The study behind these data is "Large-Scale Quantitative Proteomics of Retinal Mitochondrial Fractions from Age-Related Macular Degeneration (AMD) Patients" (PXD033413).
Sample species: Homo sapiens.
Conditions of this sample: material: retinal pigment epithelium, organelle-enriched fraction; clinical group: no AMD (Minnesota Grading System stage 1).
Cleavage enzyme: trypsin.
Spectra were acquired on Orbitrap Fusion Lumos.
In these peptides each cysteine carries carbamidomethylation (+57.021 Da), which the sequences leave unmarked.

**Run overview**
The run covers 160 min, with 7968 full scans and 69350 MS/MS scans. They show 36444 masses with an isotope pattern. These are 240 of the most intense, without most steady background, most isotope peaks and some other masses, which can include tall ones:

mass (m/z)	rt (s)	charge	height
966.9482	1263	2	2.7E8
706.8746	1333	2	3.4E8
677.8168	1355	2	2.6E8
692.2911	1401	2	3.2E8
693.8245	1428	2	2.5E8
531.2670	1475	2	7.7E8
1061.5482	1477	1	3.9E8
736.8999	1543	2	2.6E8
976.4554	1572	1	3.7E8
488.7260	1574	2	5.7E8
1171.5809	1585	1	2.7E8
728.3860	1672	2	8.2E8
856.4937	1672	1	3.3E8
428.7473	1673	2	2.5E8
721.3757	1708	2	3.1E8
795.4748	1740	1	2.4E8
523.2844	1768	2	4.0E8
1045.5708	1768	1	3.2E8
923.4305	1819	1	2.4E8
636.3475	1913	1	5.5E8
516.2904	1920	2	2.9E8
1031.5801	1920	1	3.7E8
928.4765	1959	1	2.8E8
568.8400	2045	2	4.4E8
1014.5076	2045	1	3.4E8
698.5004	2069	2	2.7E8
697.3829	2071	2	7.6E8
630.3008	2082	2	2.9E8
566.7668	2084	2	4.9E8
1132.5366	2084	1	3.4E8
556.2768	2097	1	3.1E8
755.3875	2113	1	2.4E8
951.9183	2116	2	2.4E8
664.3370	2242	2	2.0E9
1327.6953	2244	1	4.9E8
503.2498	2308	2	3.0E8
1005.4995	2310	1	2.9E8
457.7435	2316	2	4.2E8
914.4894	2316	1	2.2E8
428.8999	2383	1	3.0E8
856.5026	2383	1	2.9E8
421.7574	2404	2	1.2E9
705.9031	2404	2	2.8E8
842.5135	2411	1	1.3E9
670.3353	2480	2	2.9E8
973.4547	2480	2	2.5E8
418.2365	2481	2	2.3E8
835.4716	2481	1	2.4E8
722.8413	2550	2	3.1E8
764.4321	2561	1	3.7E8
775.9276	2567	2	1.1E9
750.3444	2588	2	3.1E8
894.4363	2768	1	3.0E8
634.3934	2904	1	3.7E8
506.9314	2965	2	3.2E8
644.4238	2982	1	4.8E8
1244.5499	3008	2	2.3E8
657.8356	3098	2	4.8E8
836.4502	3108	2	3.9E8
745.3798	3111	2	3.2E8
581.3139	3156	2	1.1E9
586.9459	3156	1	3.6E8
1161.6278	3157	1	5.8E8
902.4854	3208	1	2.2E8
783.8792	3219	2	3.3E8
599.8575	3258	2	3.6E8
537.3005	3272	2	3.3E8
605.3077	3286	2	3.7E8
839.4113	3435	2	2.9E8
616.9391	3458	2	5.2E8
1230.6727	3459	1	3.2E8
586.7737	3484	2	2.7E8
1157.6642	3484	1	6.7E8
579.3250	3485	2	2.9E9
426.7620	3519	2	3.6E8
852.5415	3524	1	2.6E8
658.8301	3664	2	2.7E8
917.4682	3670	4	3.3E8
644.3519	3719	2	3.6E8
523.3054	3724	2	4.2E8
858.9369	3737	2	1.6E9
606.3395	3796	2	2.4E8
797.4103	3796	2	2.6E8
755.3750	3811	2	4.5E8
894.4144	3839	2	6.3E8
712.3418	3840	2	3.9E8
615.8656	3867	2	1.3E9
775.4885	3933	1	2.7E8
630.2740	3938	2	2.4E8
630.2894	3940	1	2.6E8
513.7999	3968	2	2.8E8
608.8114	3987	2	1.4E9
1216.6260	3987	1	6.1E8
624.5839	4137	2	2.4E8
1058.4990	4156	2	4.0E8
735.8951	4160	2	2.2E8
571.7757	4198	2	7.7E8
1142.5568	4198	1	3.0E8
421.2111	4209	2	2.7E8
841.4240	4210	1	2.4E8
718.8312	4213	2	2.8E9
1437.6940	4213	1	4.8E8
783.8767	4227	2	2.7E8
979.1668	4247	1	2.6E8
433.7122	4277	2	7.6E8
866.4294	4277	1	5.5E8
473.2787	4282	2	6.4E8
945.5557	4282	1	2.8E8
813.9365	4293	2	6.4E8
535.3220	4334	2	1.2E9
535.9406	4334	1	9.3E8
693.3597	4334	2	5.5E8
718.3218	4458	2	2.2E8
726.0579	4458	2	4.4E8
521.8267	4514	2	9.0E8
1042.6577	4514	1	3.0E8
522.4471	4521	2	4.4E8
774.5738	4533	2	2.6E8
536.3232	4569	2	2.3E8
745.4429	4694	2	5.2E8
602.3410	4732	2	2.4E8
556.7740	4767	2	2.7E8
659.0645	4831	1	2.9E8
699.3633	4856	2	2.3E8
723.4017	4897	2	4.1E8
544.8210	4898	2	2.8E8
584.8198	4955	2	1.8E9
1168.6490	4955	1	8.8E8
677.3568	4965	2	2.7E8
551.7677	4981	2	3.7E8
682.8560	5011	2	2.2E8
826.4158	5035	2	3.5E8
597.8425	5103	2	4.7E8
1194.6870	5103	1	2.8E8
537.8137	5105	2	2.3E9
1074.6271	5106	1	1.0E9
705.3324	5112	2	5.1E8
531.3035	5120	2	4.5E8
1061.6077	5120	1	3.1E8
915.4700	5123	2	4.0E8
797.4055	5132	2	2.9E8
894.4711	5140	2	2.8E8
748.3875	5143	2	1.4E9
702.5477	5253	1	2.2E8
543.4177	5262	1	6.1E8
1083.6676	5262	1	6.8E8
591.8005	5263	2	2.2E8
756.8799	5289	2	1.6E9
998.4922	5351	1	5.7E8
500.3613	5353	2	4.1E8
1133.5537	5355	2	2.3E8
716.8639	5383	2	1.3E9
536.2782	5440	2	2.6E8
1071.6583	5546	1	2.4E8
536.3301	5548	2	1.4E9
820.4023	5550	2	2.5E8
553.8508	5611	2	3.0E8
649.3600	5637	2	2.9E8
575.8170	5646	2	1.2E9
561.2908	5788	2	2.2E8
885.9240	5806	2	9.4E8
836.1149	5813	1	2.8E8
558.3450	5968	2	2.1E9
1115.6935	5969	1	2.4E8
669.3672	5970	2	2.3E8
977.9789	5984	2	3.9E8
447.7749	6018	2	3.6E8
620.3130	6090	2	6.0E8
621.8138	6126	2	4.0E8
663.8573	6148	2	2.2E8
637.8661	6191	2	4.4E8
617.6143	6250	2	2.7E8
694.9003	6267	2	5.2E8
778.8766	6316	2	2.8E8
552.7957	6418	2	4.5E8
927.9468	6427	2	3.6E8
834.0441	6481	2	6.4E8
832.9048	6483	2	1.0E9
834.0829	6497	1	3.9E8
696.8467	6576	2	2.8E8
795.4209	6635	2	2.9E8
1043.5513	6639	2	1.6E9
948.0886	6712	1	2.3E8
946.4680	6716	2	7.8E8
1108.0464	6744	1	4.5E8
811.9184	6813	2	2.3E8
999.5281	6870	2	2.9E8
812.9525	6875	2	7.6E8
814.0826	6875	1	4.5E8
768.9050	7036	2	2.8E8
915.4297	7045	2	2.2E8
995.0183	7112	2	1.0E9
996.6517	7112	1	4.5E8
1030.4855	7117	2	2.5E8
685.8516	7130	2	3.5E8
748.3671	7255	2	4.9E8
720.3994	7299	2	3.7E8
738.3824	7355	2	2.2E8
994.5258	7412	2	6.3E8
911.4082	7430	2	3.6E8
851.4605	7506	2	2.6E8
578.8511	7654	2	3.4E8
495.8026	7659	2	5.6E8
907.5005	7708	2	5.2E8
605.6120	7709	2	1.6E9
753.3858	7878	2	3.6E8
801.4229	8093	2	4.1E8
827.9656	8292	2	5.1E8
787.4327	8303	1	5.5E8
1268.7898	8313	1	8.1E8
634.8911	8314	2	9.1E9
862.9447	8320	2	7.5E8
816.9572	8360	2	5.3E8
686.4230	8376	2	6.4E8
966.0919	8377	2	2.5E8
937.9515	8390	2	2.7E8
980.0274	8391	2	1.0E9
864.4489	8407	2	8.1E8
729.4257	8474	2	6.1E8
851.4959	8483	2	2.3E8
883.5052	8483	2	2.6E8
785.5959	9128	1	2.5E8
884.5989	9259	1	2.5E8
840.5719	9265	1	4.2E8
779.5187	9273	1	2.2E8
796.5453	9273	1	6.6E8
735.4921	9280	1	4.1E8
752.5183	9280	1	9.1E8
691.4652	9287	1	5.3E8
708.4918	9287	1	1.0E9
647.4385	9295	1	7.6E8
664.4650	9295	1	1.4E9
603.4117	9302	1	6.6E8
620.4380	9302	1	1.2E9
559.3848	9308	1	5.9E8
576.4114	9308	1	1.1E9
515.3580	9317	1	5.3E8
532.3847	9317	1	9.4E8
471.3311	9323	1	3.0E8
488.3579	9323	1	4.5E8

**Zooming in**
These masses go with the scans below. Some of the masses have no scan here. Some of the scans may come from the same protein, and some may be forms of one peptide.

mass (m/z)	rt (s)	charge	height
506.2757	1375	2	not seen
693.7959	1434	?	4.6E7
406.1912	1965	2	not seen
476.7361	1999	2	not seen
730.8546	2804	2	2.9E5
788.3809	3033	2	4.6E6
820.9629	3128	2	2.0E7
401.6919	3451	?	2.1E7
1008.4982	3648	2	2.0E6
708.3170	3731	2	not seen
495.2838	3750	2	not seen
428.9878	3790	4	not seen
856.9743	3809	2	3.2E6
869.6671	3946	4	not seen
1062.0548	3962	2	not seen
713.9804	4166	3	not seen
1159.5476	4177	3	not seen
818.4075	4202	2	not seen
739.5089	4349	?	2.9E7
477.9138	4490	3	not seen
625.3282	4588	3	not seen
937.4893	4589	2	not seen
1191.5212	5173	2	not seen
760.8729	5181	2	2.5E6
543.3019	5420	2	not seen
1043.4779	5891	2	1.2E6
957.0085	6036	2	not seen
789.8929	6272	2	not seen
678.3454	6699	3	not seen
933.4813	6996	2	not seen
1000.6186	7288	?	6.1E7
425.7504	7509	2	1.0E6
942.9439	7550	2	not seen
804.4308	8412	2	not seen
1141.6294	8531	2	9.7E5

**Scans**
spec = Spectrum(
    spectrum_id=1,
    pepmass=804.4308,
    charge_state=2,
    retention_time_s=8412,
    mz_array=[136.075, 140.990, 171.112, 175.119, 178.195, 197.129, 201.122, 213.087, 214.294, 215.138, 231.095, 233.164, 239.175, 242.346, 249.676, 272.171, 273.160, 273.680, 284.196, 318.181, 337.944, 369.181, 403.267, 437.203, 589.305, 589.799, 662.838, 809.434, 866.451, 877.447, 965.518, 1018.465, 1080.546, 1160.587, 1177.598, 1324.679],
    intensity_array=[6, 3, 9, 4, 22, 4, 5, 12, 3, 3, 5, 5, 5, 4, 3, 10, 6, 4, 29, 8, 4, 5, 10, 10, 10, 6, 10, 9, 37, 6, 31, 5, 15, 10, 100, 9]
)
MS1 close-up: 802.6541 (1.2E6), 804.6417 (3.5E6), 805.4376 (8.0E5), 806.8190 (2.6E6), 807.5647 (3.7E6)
Proposed sequence: IGLFPDVGGGYFLPR
Probability: 99%
Protein: 3-hydroxyisobutyryl-CoA hydrolase, mitochondrial (HIBCH, Q6NVY1)
Fragment assignments: 136.075 imm(Y), 171.112 b2, 175.119 y1, 213.087 internal PD, 272.171 y2, 284.196 b3, 318.181 internal GLF, 589.305 y11^2, 662.838 y12^2, 809.434 y7, 866.451 y8, 965.518 y9, 1080.546 y10, 1177.598 y11

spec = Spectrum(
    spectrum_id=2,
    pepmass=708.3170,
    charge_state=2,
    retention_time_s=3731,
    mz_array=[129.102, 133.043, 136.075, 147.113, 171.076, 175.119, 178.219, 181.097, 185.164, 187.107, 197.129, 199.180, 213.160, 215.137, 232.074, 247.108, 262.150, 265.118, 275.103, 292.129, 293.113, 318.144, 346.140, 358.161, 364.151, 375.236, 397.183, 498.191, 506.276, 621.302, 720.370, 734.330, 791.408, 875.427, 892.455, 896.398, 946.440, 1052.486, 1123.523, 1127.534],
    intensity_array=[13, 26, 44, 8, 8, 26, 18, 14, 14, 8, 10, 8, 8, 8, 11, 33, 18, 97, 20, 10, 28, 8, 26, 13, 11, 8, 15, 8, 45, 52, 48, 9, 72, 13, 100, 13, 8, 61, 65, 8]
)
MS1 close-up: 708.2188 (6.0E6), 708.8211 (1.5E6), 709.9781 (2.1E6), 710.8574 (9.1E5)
Proposed sequence: EYACTAVDMISR
Probability: 99%
Protein: Glycerol-3-phosphate dehydrogenase, mitochondrial (GPD2, P43304)
Fragment assignments: 133.043 imm(C(cam)), 136.075 imm(Y), 175.119 y1, 232.074 internal AC, 262.150 y2, 265.118 a2, 275.103 b2-H2O, 293.113 b2, 346.140 b3-H2O, 364.151 b3, 375.236 y3, 506.276 y4, 621.302 y5, 720.370 y6, 791.408 y7, 875.427 y8-NH3, 892.455 y8, 1052.486 y9, 1123.523 y10

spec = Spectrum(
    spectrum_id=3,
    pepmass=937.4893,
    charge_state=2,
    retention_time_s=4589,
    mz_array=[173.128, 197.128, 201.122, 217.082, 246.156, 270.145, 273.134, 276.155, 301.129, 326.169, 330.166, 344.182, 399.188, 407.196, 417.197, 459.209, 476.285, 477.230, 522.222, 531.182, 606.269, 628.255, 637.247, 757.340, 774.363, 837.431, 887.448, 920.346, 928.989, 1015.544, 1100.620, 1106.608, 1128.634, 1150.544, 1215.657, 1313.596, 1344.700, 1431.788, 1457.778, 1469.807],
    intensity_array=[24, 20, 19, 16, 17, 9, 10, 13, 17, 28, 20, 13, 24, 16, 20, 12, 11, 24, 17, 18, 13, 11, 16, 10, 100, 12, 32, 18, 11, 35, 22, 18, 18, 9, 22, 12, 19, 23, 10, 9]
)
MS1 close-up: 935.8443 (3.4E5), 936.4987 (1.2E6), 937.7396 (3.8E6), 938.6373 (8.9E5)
Proposed sequence: SLSELESLKLPAESNEK
Probability: 99%
Protein: Oxysterol-binding protein 1 (OSBP, P22059)
Fragment assignments: 173.128 a2, 201.122 b2, 217.082 internal SE, 270.145 b3-H2O, 276.155 y2, 330.166 internal LSE, 399.188 b4-H2O, 417.197 b4, 459.209 internal SELE, 477.230 y4, 606.269 y5, 628.255 internal PAESNE, 757.340 y7-NH3, 774.363 y7, 837.431 y15^2, 887.448 y8, 1015.544 y9, 1100.620 b10, 1128.634 y10, 1215.657 y11, 1344.700 y12, 1457.778 y13

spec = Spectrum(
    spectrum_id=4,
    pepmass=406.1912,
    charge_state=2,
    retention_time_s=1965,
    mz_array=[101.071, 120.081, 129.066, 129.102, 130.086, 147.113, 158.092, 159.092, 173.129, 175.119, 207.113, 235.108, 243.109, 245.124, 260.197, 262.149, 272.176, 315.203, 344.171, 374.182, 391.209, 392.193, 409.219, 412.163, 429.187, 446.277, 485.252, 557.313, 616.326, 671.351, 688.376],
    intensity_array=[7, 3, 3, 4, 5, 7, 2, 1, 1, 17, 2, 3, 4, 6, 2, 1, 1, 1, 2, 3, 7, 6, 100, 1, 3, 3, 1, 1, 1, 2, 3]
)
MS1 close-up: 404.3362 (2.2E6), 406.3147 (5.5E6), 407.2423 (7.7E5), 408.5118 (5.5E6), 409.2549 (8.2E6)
Proposed sequence: unassigned

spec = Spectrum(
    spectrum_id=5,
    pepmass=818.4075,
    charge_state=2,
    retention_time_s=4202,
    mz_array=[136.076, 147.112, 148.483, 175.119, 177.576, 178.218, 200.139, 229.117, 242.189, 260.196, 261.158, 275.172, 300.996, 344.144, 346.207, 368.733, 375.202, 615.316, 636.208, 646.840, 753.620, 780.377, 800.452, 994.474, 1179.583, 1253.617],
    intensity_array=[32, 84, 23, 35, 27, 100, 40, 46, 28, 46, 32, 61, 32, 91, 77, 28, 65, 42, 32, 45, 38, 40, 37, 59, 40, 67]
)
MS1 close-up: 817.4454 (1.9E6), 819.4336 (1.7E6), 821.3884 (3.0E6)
Proposed sequence: VEDLGKVDFEDEIK
Probability: 99%
Protein: WD repeat-containing protein 48 (WDR48, Q8TAF3)
Fragment assignments: 147.112 y1, 229.117 b2, 260.196 y2, 344.144 b3, 646.840 y11^2, 780.377 y6, 994.474 y8, 1179.583 y10

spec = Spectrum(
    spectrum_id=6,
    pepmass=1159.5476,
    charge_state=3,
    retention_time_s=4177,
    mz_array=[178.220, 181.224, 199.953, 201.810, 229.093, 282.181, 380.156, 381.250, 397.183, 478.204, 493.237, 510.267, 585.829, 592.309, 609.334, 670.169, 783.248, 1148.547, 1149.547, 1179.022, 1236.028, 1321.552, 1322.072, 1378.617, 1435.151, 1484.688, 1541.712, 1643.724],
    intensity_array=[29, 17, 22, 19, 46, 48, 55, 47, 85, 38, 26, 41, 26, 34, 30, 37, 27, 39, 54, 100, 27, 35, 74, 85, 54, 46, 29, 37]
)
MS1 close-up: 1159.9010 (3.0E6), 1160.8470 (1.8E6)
Proposed sequence: NNPAIVIIGNNGQIHYDHQN(deam)DGASQALASCQR
Probability: 70%
Other candidates: NNPAIVIIGNNGQIHYDHQNDGASQ(deam)ALASCQR (prob. 5%); NNPAIVIIGNNGQIHYDHQNDGASQALASCQ(deam)R (prob. 5%); anything else (prob. 20%)
Protein: Protein ERGIC-53 (LMAN1, P49257)
Fragment assignments for the leading candidate: 229.093 b2, 282.181 internal PAI, 380.156 b4-NH3, 381.250 internal PAIV, 397.183 b4, 493.237 b5-NH3, 510.267 b5, 592.309 b6-NH3, 609.334 b6, 1148.547 y11, 1149.547 y11 13C, 1179.022 y21^2, 1378.617 y13, 1643.724 y15

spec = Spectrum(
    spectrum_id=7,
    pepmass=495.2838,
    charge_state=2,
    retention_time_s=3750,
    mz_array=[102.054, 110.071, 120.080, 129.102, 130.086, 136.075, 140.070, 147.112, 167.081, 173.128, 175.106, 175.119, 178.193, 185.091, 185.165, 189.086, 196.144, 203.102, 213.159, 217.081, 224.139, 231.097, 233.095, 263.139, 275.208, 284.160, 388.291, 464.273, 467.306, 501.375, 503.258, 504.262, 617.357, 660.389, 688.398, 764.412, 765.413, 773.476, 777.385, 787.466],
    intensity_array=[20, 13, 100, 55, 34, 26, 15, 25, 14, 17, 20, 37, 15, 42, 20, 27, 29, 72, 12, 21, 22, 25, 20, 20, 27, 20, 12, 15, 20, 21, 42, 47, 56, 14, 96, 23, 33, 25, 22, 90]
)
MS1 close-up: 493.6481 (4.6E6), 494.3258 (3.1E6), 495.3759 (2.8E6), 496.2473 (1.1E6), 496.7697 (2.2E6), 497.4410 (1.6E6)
Proposed sequence: TTVASLLER
Probability: 99%
Protein: Mitochondrial potassium channel ATP-binding subunit (ABCB8, Q9NUT2)
Fragment assignments: 102.054 imm(E), 175.106 a2, 175.119 y1, 185.091 b2-H2O, 203.102 b2, 284.160 b3-H2O, 617.357 y5, 688.398 y6, 787.466 y7

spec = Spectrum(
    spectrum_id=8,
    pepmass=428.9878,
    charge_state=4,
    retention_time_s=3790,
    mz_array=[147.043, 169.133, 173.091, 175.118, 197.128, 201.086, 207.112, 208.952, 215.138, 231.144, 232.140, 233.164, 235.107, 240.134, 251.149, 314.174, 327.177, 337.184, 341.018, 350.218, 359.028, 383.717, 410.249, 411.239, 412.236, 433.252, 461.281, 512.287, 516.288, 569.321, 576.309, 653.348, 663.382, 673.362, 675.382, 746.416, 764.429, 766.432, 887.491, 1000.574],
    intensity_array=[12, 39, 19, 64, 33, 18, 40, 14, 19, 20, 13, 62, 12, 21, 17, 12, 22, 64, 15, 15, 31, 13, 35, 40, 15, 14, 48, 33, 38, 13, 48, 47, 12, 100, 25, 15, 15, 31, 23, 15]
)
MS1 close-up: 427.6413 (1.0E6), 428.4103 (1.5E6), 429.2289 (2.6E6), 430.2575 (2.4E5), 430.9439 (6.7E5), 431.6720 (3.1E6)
Proposed sequence: YAEIVHLTLPDGTKR
Probability: 99%
Protein: V-type proton ATPase subunit B, brain isoform (ATP6V1B2, P21281)
Fragment assignments: 173.091 internal AE-CO, 175.118 y1, 197.128 internal LT-H2O, 201.086 internal AE, 207.112 a2, 215.138 internal LT, 231.144 y4^2, 235.107 b2, 251.149 internal HL, 337.184 y6^2, 350.218 internal IVH, 461.281 y4, 569.321 b10^2, 673.362 y6, 766.432 y14-H2O^2, 887.491 y8, 1000.574 y9

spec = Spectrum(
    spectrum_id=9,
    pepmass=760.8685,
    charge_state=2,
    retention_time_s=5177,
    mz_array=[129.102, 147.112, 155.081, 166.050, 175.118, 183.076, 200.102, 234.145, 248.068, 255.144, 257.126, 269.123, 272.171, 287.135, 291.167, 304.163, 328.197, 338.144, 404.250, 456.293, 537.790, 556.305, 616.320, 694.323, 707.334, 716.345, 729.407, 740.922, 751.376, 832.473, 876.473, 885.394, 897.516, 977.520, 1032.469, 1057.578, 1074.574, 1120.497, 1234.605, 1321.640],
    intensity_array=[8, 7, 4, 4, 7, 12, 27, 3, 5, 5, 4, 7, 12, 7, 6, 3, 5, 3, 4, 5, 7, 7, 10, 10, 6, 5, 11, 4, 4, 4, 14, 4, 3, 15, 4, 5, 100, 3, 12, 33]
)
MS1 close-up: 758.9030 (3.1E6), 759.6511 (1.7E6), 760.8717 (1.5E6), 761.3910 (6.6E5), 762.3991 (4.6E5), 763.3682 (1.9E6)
Proposed sequence: AQSCPTFLCALPR
Probability: 99%
Protein: ATP synthase mitochondrial F1 complex assembly factor 1 (ATPAF1, Q5TC12)
Fragment assignments: 175.118 y1, 183.076 b2-NH3, 200.102 b2, 248.068 internal SC, 255.144 y2-NH3, 269.123 b3-H2O, 272.171 y2, 287.135 b3, 456.293 y4, 537.790 y9^2, 616.320 y5, 716.345 y12-H2O^2, 729.407 y6, 876.473 y7, 977.520 y8, 1074.574 y9, 1234.605 y10, 1321.640 y11

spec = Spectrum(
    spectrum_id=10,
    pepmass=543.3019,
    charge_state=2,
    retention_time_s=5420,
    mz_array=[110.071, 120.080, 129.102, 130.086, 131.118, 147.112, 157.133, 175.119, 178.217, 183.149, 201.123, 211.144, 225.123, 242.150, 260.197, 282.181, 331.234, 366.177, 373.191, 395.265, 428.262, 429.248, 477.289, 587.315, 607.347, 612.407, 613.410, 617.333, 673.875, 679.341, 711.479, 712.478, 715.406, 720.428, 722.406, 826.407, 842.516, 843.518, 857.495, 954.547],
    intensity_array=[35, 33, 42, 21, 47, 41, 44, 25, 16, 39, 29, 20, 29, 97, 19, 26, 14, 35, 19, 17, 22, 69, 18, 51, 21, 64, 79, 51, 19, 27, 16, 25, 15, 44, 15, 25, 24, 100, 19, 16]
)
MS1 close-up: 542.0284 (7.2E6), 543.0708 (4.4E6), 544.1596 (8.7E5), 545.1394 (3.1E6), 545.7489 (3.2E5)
Proposed sequence: DLHLEAFLK
Probability: 99%
Protein: Rho guanine nucleotide exchange factor 37 (ARHGEF37, A1IGU5)
Fragment assignments: 110.071 imm(H), 120.080 imm(F), 129.102 y1-H2O, 130.086 y1-NH3, 147.112 y1, 201.123 a2, 260.197 y2, 366.177 b3, 429.248 y7^2, 607.347 y5, 679.341 b6, 720.428 y6, 826.407 b7, 857.495 y7

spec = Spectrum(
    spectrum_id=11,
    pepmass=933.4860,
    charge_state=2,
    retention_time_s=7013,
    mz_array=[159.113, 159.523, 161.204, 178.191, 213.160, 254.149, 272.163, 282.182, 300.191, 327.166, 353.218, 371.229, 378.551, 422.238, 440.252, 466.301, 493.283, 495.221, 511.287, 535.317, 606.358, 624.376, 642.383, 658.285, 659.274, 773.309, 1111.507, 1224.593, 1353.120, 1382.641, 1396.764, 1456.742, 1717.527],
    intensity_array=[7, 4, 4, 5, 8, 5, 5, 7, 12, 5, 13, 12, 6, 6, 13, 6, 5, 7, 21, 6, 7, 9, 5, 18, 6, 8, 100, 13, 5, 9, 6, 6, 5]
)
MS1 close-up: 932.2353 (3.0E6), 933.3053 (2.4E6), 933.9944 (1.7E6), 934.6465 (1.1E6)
Proposed sequence: SVLALSAIPGAIDYCTSK
Probability: 90%
Protein: Short-chain dehydrogenase/reductase 3 (DHRS3, O75911)
Fragment assignments: 159.113 a2, 213.160 internal VL, 282.182 b3-H2O, 300.191 b3, 353.218 b4-H2O, 371.229 b4, 466.301 b5-H2O, 495.221 y4, 624.376 b7-H2O, 642.383 b7, 658.285 y5, 773.309 y6, 1111.507 y10, 1224.593 y11, 1382.641 y13

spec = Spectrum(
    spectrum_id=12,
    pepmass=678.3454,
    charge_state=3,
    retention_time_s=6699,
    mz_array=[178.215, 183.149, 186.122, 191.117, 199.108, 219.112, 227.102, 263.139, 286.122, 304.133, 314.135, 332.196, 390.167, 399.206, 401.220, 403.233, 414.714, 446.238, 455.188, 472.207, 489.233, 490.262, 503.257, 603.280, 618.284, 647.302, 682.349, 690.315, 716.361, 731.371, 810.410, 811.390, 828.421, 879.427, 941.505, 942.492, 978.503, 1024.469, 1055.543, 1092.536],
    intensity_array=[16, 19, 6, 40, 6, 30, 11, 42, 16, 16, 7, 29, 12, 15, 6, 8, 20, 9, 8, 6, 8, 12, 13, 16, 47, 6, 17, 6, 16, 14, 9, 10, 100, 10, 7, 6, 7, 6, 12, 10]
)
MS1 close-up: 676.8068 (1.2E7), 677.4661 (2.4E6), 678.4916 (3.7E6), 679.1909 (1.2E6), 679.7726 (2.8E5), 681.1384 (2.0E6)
Proposed sequence: AFLASPEYVNLPIN(deam)GNGKQ
Probability: 98%
Protein: Glutathione S-transferase P (GSTP1, P09211)
Fragment assignments: 186.122 internal GK, 191.117 a2, 199.108 internal PE-CO, 219.112 b2, 227.102 internal PE, 263.139 internal YV, 314.135 internal SPE, 332.196 b3, 390.167 internal PEY, 403.233 b4, 414.714 y8^2, 446.238 y4, 489.233 internal PEYV, 490.262 b5, 503.257 y5, 603.280 internal PEYVN, 618.284 y6, 716.361 b7, 731.371 y7, 811.390 y8-NH3, 828.421 y8, 879.427 b8, 941.505 y9, 1055.543 y10, 1092.536 b10

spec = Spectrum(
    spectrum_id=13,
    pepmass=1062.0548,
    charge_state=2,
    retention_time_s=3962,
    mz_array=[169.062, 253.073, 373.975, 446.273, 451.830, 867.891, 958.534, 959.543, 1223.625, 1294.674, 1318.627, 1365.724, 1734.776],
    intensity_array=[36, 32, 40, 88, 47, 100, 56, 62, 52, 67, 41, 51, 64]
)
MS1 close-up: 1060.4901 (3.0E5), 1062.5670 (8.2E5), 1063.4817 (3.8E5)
Proposed sequence: LATLETEAAQHQAVVDGLTR
Probability: 90%
Protein: Protein phosphatase 1 regulatory subunit 21 (PPP1R21, Q6ZMI0)
Fragment assignments: 446.273 y4, 958.534 y9, 959.543 y9 13C, 1294.674 y12, 1365.724 y13

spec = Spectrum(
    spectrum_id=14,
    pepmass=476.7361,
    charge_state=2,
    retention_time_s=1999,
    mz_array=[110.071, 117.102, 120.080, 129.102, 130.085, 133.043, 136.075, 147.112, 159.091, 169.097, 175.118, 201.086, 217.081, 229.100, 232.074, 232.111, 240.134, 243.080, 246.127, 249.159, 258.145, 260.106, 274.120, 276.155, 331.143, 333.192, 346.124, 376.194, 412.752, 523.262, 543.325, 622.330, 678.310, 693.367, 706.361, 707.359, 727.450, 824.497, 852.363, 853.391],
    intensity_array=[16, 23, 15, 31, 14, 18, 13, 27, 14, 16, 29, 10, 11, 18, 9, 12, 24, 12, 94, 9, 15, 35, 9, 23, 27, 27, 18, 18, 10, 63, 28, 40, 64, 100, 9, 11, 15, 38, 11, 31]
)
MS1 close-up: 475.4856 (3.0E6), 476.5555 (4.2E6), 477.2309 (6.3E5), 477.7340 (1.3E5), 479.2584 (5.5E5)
Proposed sequence: VCAVFGGSR
Probability: 99%
Protein: 3-oxoacyl-[acyl-carrier-protein] reductase (CBR4, Q8N4T8)
Fragment assignments: 120.080 imm(F), 133.043 imm(C(cam)), 175.118 y1, 232.111 a2, 260.106 b2, 331.143 b3, 376.194 y4, 523.262 y5, 622.330 y6, 693.367 y7, 853.391 y8

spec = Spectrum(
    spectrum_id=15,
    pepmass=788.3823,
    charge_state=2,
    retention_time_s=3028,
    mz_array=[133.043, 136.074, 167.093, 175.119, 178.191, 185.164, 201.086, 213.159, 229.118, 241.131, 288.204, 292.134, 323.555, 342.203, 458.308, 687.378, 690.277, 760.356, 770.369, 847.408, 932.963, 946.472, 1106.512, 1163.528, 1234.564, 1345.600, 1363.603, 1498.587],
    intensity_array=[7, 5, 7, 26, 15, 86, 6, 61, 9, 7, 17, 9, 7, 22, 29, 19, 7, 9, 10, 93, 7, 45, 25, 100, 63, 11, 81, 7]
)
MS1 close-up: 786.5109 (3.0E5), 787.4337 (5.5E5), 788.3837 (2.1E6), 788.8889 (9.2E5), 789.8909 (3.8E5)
Proposed sequence: IVEAGCVCNDAVIR
Probability: 99%
Protein: Calcium-transporting ATPase type 2C member 1 (ATP2C1, P98194)
Fragment assignments: 133.043 imm(C(cam)), 175.119 y1, 185.164 a2, 201.086 internal EA, 213.159 b2, 229.118 internal VE, 288.204 y2, 342.203 b3, 458.308 y4, 687.378 y6, 847.408 y7, 946.472 y8, 1106.512 y9, 1163.528 y10, 1234.564 y11, 1345.600 y12-H2O, 1363.603 y12

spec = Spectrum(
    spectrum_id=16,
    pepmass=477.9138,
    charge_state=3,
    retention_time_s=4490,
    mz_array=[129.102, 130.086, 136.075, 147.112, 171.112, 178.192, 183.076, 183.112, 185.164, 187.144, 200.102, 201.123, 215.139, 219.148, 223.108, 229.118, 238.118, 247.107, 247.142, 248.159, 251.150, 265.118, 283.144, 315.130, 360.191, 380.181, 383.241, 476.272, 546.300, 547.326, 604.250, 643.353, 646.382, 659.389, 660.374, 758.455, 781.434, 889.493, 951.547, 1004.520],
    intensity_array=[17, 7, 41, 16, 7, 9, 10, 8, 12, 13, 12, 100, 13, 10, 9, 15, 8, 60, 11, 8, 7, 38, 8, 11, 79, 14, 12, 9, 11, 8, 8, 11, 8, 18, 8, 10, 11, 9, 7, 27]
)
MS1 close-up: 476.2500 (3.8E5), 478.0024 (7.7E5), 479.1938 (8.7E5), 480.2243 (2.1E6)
Proposed sequence: DIAQDMVLYHVK
Probability: 99%
Protein: Rod cGMP-specific 3',5'-cyclic phosphodiesterase subunit beta (PDE6B, P35913)
Fragment assignments: 129.102 y1-H2O, 130.086 y1-NH3, 136.075 imm(Y), 147.112 y1, 201.123 a2, 229.118 b2, 315.130 internal AQD, 383.241 y3, 546.300 y4, 659.389 y5, 758.455 y6, 889.493 y7, 1004.520 y8

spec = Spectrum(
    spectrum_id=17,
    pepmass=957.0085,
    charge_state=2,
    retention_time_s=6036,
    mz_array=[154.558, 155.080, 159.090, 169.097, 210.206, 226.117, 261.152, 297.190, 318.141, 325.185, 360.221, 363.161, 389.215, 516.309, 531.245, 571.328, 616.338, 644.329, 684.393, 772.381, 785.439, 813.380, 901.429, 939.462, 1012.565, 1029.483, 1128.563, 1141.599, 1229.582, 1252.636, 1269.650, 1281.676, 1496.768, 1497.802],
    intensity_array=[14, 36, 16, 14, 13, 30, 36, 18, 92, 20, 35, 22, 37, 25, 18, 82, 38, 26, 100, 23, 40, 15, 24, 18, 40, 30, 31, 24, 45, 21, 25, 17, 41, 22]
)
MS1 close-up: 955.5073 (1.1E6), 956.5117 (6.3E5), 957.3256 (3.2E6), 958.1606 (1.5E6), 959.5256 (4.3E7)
Proposed sequence: PGYVGGIQEGAVTPAGVVNK
Probability: 99%
Protein: 7-dehydrocholesterol reductase (DHCR7, Q9UBM7)
Fragment assignments: 155.080 b2, 169.097 internal PA, 226.117 internal PAG, 261.152 y2, 318.141 b3, 325.185 internal PAGV, 360.221 y3, 516.309 y5, 531.245 b6, 616.338 a7, 644.329 b7, 684.393 y7, 772.381 b8, 785.439 y8, 901.429 b9, 1012.565 y11, 1029.483 b11, 1128.563 b12, 1141.599 y12, 1229.582 b13, 1252.636 y13-NH3, 1269.650 y13, 1496.768 y16

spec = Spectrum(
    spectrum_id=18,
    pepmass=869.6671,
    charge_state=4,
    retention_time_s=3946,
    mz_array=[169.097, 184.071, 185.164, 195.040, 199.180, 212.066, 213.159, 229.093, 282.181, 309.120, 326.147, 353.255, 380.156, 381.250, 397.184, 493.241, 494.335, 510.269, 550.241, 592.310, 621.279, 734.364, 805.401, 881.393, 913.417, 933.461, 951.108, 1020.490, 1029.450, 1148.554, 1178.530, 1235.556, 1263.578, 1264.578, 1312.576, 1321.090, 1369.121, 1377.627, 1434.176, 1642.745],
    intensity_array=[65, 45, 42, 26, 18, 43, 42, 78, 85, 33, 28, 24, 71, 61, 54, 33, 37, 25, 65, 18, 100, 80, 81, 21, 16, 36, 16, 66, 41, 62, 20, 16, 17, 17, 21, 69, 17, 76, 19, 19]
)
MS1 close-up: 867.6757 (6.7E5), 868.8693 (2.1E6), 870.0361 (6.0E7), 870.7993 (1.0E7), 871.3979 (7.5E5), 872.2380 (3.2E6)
Proposed sequence: NNPAIVIIGNNGQIHYDHQNDGASQALASCQR
Probability: 99%
Protein: Protein ERGIC-53 (LMAN1, P49257)
Fragment assignments: 169.097 internal PA, 185.164 internal IV-CO, 212.066 b2-NH3, 213.159 internal IV, 229.093 b2, 282.181 internal PAI, 309.120 b3-NH3, 326.147 b3, 380.156 b4-NH3, 381.250 internal PAIV, 397.184 b4, 493.241 b5-NH3, 494.335 internal PAIVI, 510.269 b5, 550.241 y4, 592.310 b6-NH3, 621.279 y5, 734.364 y6, 805.401 y7, 933.461 y8, 1020.490 y9, 1029.450 y18^2, 1148.554 y11, 1178.530 y21^2, 1235.556 y22^2, 1263.578 y12, 1264.578 y12 13C, 1312.576 y24-NH3^2, 1321.090 y24^2, 1369.121 y25-NH3^2, 1377.627 y13, 1434.176 y26^2, 1642.745 y15

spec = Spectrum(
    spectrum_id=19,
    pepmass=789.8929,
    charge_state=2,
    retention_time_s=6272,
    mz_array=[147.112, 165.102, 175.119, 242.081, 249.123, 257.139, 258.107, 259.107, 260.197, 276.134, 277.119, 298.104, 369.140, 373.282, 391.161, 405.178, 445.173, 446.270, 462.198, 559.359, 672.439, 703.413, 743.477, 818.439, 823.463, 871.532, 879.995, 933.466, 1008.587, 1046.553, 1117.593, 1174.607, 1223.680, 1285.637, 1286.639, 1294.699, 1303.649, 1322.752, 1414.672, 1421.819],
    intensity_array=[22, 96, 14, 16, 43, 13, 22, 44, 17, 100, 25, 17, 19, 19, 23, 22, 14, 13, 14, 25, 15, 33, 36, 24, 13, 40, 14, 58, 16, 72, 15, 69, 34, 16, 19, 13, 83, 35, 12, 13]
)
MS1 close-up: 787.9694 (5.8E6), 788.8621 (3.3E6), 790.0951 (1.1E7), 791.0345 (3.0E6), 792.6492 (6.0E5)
Proposed sequence: FQEGALDDSGWLIK
Probability: 99%
Protein: Rod cGMP-specific 3',5'-cyclic phosphodiesterase subunit beta (PDE6B, P35913)
Fragment assignments: 147.112 y1, 258.107 internal QE, 259.107 b2-NH3, 260.197 y2, 276.134 b2, 373.282 y3, 405.178 b3, 445.173 b4-NH3, 462.198 b4, 559.359 y4, 703.413 y6, 818.439 y7, 933.466 y8, 1046.553 y9, 1117.593 y10, 1174.607 y11, 1285.637 y12-H2O, 1286.639 y12-NH3, 1303.649 y12, 1414.672 b13-H2O

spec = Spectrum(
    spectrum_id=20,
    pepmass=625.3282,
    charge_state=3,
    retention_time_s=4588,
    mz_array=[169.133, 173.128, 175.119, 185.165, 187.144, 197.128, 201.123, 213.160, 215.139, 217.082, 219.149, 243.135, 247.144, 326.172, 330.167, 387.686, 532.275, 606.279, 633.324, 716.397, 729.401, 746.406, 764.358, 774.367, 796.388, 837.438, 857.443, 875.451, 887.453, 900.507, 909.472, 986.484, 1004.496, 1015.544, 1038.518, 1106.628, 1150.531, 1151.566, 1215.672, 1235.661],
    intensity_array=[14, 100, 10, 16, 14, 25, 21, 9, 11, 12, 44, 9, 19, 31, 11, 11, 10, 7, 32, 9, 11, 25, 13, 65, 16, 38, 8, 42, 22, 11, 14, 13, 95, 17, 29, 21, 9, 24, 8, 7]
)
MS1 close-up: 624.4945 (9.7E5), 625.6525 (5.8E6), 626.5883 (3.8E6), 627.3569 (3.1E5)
Same neutral mass as scan 3, at another charge and at about the same time. Shared peaks include that scan's b2, y5, y7, y8, y9, y11 and y15^2.
Proposed sequence: SLSELESLKLPAESNEK
Probability: 90%
Protein: Oxysterol-binding protein 1 (OSBP, P22059)
Fragment assignments: 173.128 a2, 201.123 b2, 330.167 internal LSE, 387.686 y7^2, 606.279 y5, 729.401 y13^2, 774.367 y7, 837.438 y15^2, 887.453 y8, 1015.544 y9, 1215.672 y11
Apparently also in the isolation window: VFEELTDIER [z=2] - 175.119 y1, 247.144 b2, 532.275 y4, 633.324 y5, 746.406 y6, 875.451 y7, 1004.496 y8, 1151.566 y9

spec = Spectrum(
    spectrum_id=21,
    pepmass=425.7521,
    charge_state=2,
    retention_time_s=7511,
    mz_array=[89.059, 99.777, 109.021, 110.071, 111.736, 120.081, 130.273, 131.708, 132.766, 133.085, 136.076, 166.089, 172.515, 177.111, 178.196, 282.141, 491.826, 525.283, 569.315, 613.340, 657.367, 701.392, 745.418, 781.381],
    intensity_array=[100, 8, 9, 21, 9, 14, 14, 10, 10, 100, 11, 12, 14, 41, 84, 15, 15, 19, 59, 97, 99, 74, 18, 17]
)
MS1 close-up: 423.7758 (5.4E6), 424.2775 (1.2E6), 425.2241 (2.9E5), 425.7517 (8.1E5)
Proposed sequence: no confident match

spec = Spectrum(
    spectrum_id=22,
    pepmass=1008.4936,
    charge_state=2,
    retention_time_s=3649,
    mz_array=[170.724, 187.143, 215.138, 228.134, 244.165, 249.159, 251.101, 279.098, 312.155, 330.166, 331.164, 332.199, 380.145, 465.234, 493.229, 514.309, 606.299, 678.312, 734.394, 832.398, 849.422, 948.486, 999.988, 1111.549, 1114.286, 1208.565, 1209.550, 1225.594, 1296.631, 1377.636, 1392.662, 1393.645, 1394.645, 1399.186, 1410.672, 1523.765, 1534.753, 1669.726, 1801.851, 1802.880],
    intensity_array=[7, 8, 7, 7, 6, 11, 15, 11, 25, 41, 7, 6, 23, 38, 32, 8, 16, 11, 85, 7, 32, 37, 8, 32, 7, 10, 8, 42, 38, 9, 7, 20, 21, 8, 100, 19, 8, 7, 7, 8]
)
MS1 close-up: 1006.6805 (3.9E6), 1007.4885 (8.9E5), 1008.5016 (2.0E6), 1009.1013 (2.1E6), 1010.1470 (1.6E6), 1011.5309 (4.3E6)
Proposed sequence: LTDYINANYVDGYNRPK
Probability: 99%
Protein: Receptor-type tyrosine-protein phosphatase zeta (PTPRZ1, P23471)
Fragment assignments: 187.143 a2, 215.138 b2, 228.134 internal IN, 244.165 y2, 251.101 internal DY-CO, 279.098 internal DY, 312.155 b3-H2O, 330.166 b3, 380.145 internal TDY, 465.234 a4, 493.229 b4, 514.309 y4, 734.394 y6, 832.398 y7-NH3, 849.422 y7, 948.486 y8, 999.988 prec-NH3^2, 1111.549 y9, 1208.565 y10-NH3, 1225.594 y10, 1296.631 y11, 1392.662 y12-H2O, 1393.645 y12-NH3, 1394.645 y12-NH3 13C, 1410.672 y12, 1523.765 y13, 1801.851 y15

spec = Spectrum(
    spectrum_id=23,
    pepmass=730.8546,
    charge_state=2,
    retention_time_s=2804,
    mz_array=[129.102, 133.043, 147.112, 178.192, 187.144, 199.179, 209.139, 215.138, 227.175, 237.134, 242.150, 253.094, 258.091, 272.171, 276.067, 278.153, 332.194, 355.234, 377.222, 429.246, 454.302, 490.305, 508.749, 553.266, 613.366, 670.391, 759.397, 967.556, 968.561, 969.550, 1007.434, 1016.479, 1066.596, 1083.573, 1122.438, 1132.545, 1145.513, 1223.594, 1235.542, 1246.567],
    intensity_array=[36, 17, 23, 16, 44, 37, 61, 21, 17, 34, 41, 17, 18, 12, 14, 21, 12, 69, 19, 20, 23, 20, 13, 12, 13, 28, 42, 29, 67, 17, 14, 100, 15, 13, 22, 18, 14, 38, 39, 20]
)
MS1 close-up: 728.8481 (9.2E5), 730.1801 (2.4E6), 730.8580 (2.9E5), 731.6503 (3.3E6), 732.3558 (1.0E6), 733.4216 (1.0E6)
Proposed sequence: TLTEPCPLASESR
Probability: 90%
Protein: GPI-anchor transamidase component PIGT (PIGT, Q969N2)
Fragment assignments: 133.043 imm(C(cam)), 187.144 a2, 215.138 b2, 759.397 y7, 1016.479 y9, 1145.513 y10, 1246.567 y11
Apparently also in the isolation window: ESCDPSLGLAGPGAK [z=2] - 147.112 y1, 429.246 y5, 613.366 y7, 670.391 y8, 967.556 y11

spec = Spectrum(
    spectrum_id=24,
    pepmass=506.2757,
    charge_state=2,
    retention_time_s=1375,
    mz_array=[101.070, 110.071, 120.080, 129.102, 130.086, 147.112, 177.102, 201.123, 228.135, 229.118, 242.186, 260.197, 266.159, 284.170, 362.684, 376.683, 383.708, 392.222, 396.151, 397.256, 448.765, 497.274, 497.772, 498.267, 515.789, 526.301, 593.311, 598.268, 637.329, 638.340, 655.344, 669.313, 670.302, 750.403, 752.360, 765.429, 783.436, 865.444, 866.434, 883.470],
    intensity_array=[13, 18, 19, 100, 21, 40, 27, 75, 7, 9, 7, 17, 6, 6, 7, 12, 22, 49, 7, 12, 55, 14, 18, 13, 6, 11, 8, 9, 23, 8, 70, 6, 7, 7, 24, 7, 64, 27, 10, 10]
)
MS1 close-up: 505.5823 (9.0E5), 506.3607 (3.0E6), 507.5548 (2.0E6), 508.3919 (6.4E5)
Proposed sequence: DLKEEHLK
Probability: 99%
Protein: 3-oxoacyl-[acyl-carrier-protein] reductase (CBR4, Q8N4T8)
Fragment assignments: 110.071 imm(H), 129.102 y1-H2O, 130.086 y1-NH3, 147.112 y1, 201.123 a2, 229.118 b2, 242.186 y2-H2O, 260.197 y2, 376.683 b6^2, 383.708 y6-NH3^2, 392.222 y6^2, 396.151 internal EEH, 397.256 y3, 448.765 y7^2, 497.274 prec-H2O^2, 526.301 y4, 598.268 b5-NH3, 637.329 y5-H2O, 655.344 y5, 752.360 b6, 765.429 y6-H2O, 783.436 y6, 865.444 b7

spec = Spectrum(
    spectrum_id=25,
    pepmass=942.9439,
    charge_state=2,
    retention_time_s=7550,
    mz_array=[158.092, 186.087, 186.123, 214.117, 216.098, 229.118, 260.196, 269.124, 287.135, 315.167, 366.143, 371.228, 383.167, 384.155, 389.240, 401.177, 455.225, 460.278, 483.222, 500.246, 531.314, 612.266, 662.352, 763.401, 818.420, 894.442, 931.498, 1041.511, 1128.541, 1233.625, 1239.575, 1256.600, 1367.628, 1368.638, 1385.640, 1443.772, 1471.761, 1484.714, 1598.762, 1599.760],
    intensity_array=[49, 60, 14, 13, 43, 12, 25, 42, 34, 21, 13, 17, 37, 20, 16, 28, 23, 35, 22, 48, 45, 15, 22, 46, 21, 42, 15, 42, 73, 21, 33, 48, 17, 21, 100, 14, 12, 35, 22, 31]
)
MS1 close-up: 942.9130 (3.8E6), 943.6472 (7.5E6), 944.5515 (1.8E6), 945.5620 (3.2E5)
Proposed sequence: NATNVEQSFMTMAAEIK
Probability: 99%
Protein: Ras-related protein Rab-1A (RAB1A, P62820)
Fragment assignments: 158.092 a2, 186.087 b2, 186.123 internal NV-CO, 214.117 internal NV, 216.098 internal TN, 229.118 internal VE, 260.196 y2, 269.124 b3-H2O, 287.135 b3, 315.167 internal TNV, 371.228 y3-H2O, 383.167 b4-H2O, 384.155 b4-NH3, 389.240 y3, 401.177 b4, 460.278 y4, 483.222 b5-NH3, 500.246 b5, 531.314 y5, 612.266 b6-NH3, 662.352 y6, 763.401 y7, 894.442 y8, 1041.511 y9, 1128.541 y10, 1239.575 y11-NH3, 1256.600 y11, 1367.628 y12-H2O, 1368.638 y12-H2O 13C, 1385.640 y12, 1484.714 y13, 1598.762 y14, 1599.760 y14 13C

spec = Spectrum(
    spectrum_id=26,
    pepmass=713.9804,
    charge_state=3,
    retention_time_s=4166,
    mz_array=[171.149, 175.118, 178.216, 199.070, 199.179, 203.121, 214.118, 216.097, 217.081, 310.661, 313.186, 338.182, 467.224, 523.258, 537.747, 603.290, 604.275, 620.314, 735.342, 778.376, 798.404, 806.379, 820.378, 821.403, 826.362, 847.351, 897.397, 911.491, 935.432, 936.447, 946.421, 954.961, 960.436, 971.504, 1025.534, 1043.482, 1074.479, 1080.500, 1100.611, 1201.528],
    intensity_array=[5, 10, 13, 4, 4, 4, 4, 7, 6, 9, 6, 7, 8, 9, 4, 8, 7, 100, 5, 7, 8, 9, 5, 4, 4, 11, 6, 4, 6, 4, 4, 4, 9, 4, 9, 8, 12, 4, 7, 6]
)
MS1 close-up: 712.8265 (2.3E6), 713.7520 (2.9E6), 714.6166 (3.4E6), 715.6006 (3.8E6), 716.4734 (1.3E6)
Proposed sequence: SELHIENLNMEADPGQYR, carrying an aluminium ion in place of three protons (+23.958 Da) at an undetermined site
Probability: 90%
Protein: Basigin (BSG, P35613)
Fragment assignments: 175.118 y1, 199.070 b2-H2O, 217.081 b2, 310.661 y5^2, 338.182 y2, 467.224 b4, 523.258 y4, 537.747 b9^2, 603.290 y5-NH3, 620.314 y5, 735.342 y6, 806.379 y7, 847.351 b7, 960.436 b8, 1074.479 b9

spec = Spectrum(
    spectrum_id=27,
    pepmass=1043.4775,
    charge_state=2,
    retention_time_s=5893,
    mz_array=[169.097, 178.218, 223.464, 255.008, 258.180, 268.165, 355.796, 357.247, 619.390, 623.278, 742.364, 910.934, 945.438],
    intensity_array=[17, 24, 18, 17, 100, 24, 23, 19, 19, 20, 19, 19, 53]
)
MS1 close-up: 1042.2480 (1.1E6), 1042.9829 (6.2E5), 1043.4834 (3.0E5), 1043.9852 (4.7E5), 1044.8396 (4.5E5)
Proposed sequence: not identified

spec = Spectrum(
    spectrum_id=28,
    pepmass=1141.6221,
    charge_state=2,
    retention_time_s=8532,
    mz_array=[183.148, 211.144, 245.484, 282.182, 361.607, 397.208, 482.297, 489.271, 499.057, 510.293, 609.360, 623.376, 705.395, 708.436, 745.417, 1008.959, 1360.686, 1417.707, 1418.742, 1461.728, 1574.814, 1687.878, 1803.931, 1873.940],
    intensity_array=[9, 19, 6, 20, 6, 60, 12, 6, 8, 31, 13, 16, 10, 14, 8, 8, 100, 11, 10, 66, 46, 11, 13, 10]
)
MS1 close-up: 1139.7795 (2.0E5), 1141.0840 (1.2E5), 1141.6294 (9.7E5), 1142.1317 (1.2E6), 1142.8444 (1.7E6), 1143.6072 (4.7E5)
Proposed sequence: VVPLADIITPNQFEAELLSGR
Probability: 90%
Protein: Pyridoxal kinase (PDXK, O00764)
Fragment assignments: 183.148 internal PL-CO, 211.144 internal PL, 282.182 internal PLA, 397.208 internal PLAD, 510.293 internal PLADI, 623.376 internal PLADII, 708.436 b7, 745.417 y7, 1360.686 y12, 1461.728 y13, 1574.814 y14, 1687.878 y15, 1873.940 y17

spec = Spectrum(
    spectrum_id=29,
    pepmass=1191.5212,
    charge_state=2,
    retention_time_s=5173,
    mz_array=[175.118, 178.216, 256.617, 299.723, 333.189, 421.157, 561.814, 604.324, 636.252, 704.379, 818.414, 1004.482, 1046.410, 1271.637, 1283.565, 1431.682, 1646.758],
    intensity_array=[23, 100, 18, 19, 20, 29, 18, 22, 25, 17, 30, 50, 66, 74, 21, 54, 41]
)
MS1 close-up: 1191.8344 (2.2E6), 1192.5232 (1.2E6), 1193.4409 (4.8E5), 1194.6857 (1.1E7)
Proposed sequence: EWPYCSQCPAVWNGSGAVSAR
Probability: 90%
Protein: Syntaxin-binding protein 3 (STXBP3, O00186)
Fragment assignments: 175.118 y1, 333.189 y3, 704.379 y8, 818.414 y9, 1004.482 y10, 1271.637 y13, 1431.682 y14, 1646.758 y16

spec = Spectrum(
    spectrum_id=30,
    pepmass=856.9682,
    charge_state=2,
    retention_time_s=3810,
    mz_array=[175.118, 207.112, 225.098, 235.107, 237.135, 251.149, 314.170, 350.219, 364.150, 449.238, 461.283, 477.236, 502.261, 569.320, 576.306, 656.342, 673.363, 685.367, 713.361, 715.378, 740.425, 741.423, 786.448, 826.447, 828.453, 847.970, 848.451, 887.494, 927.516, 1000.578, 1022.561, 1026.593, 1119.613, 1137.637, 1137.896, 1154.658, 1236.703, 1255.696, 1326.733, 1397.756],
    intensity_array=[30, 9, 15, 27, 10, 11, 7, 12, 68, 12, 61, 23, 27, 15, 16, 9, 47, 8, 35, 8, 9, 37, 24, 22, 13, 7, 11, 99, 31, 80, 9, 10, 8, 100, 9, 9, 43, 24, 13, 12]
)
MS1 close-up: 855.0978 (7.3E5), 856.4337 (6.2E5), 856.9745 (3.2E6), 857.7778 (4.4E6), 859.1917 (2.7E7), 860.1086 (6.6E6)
The same neutral mass as scan 8, in a different charge state and at about the same time. The peaks in common include that scan's b2, b10^2, y1, y4, y6, y8 and y9.
Proposed sequence: YAEIVHLTLPDGTKR
Probability: 99%
Protein: V-type proton ATPase subunit B, brain isoform (ATP6V1B2, P21281)
Fragment assignments: 175.118 y1, 207.112 a2, 235.107 b2, 237.135 internal VH, 251.149 internal HL, 314.170 internal AEI, 350.219 internal IVH, 364.150 b3, 449.238 a4, 461.283 y4, 477.236 b4, 569.320 b10^2, 576.306 b5, 656.342 y6-NH3, 673.363 y6, 685.367 a6, 713.361 b6, 786.448 y7, 826.447 b7, 847.970 prec-H2O^2, 848.451 prec-NH3^2, 887.494 y8, 1000.578 y9, 1022.561 b9-H2O, 1119.613 b10-H2O, 1137.637 b10, 1236.703 y11

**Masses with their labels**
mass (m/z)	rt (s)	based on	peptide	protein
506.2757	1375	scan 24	DLKEEHLK	CBR4
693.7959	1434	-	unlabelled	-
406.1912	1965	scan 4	unlabelled	-
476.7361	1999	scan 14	VCAVFGGSR	CBR4
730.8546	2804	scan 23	TLTEPCPLASESR	PIGT
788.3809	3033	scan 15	IVEAGCVCNDAVIR	ATP2C1
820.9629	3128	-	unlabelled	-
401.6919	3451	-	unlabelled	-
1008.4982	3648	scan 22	LTDYINANYVDGYNRPK	PTPRZ1
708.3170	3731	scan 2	EYACTAVDMISR	GPD2
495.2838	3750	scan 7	TTVASLLER	ABCB8
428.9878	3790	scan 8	YAEIVHLTLPDGTKR	ATP6V1B2
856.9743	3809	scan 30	YAEIVHLTLPDGTKR	ATP6V1B2
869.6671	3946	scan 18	NNPAIVIIGNNGQIHYDHQNDGASQALASCQR	LMAN1
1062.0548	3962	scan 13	LATLETEAAQHQAVVDGLTR	PPP1R21
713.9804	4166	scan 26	SELHIENLNMEADPGQYR, carrying an aluminium ion in place of three protons (+23.958 Da) at an undetermined site	BSG
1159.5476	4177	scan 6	NNPAIVIIGNNGQIHYDHQN(deam)DGASQALASCQR (site uncertain)	LMAN1
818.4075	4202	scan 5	VEDLGKVDFEDEIK	WDR48
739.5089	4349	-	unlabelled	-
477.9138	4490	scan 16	DIAQDMVLYHVK	PDE6B
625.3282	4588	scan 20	SLSELESLKLPAESNEK	OSBP
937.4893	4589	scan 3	SLSELESLKLPAESNEK	OSBP
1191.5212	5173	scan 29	EWPYCSQCPAVWNGSGAVSAR	STXBP3
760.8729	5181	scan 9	AQSCPTFLCALPR	ATPAF1
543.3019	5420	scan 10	DLHLEAFLK	ARHGEF37
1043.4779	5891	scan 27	unlabelled	-
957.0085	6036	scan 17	PGYVGGIQEGAVTPAGVVNK	DHCR7
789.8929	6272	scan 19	FQEGALDDSGWLIK	PDE6B
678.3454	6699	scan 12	AFLASPEYVNLPIN(deam)GNGKQ	GSTP1
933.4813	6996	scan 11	SVLALSAIPGAIDYCTSK	DHRS3
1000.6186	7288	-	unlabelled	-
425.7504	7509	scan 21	unlabelled	-
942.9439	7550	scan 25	NATNVEQSFMTMAAEIK	RAB1A
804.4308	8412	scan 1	IGLFPDVGGGYFLPR	HIBCH
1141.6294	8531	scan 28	VVPLADIITPNQFEAELLSGR	PDXK

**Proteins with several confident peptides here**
- Scans 14 and 24: 2 peptides of 3-oxoacyl-[acyl-carrier-protein] reductase (CBR4, Q8N4T8). These scans cover residues 4-12 and 188-195 of its 237 residues.
- Scans 16 and 19: 2 peptides of Rod cGMP-specific 3',5'-cyclic phosphodiesterase subunit beta (PDE6B, P35913). These scans cover residues 368-381 and 446-457 of its 854 residues.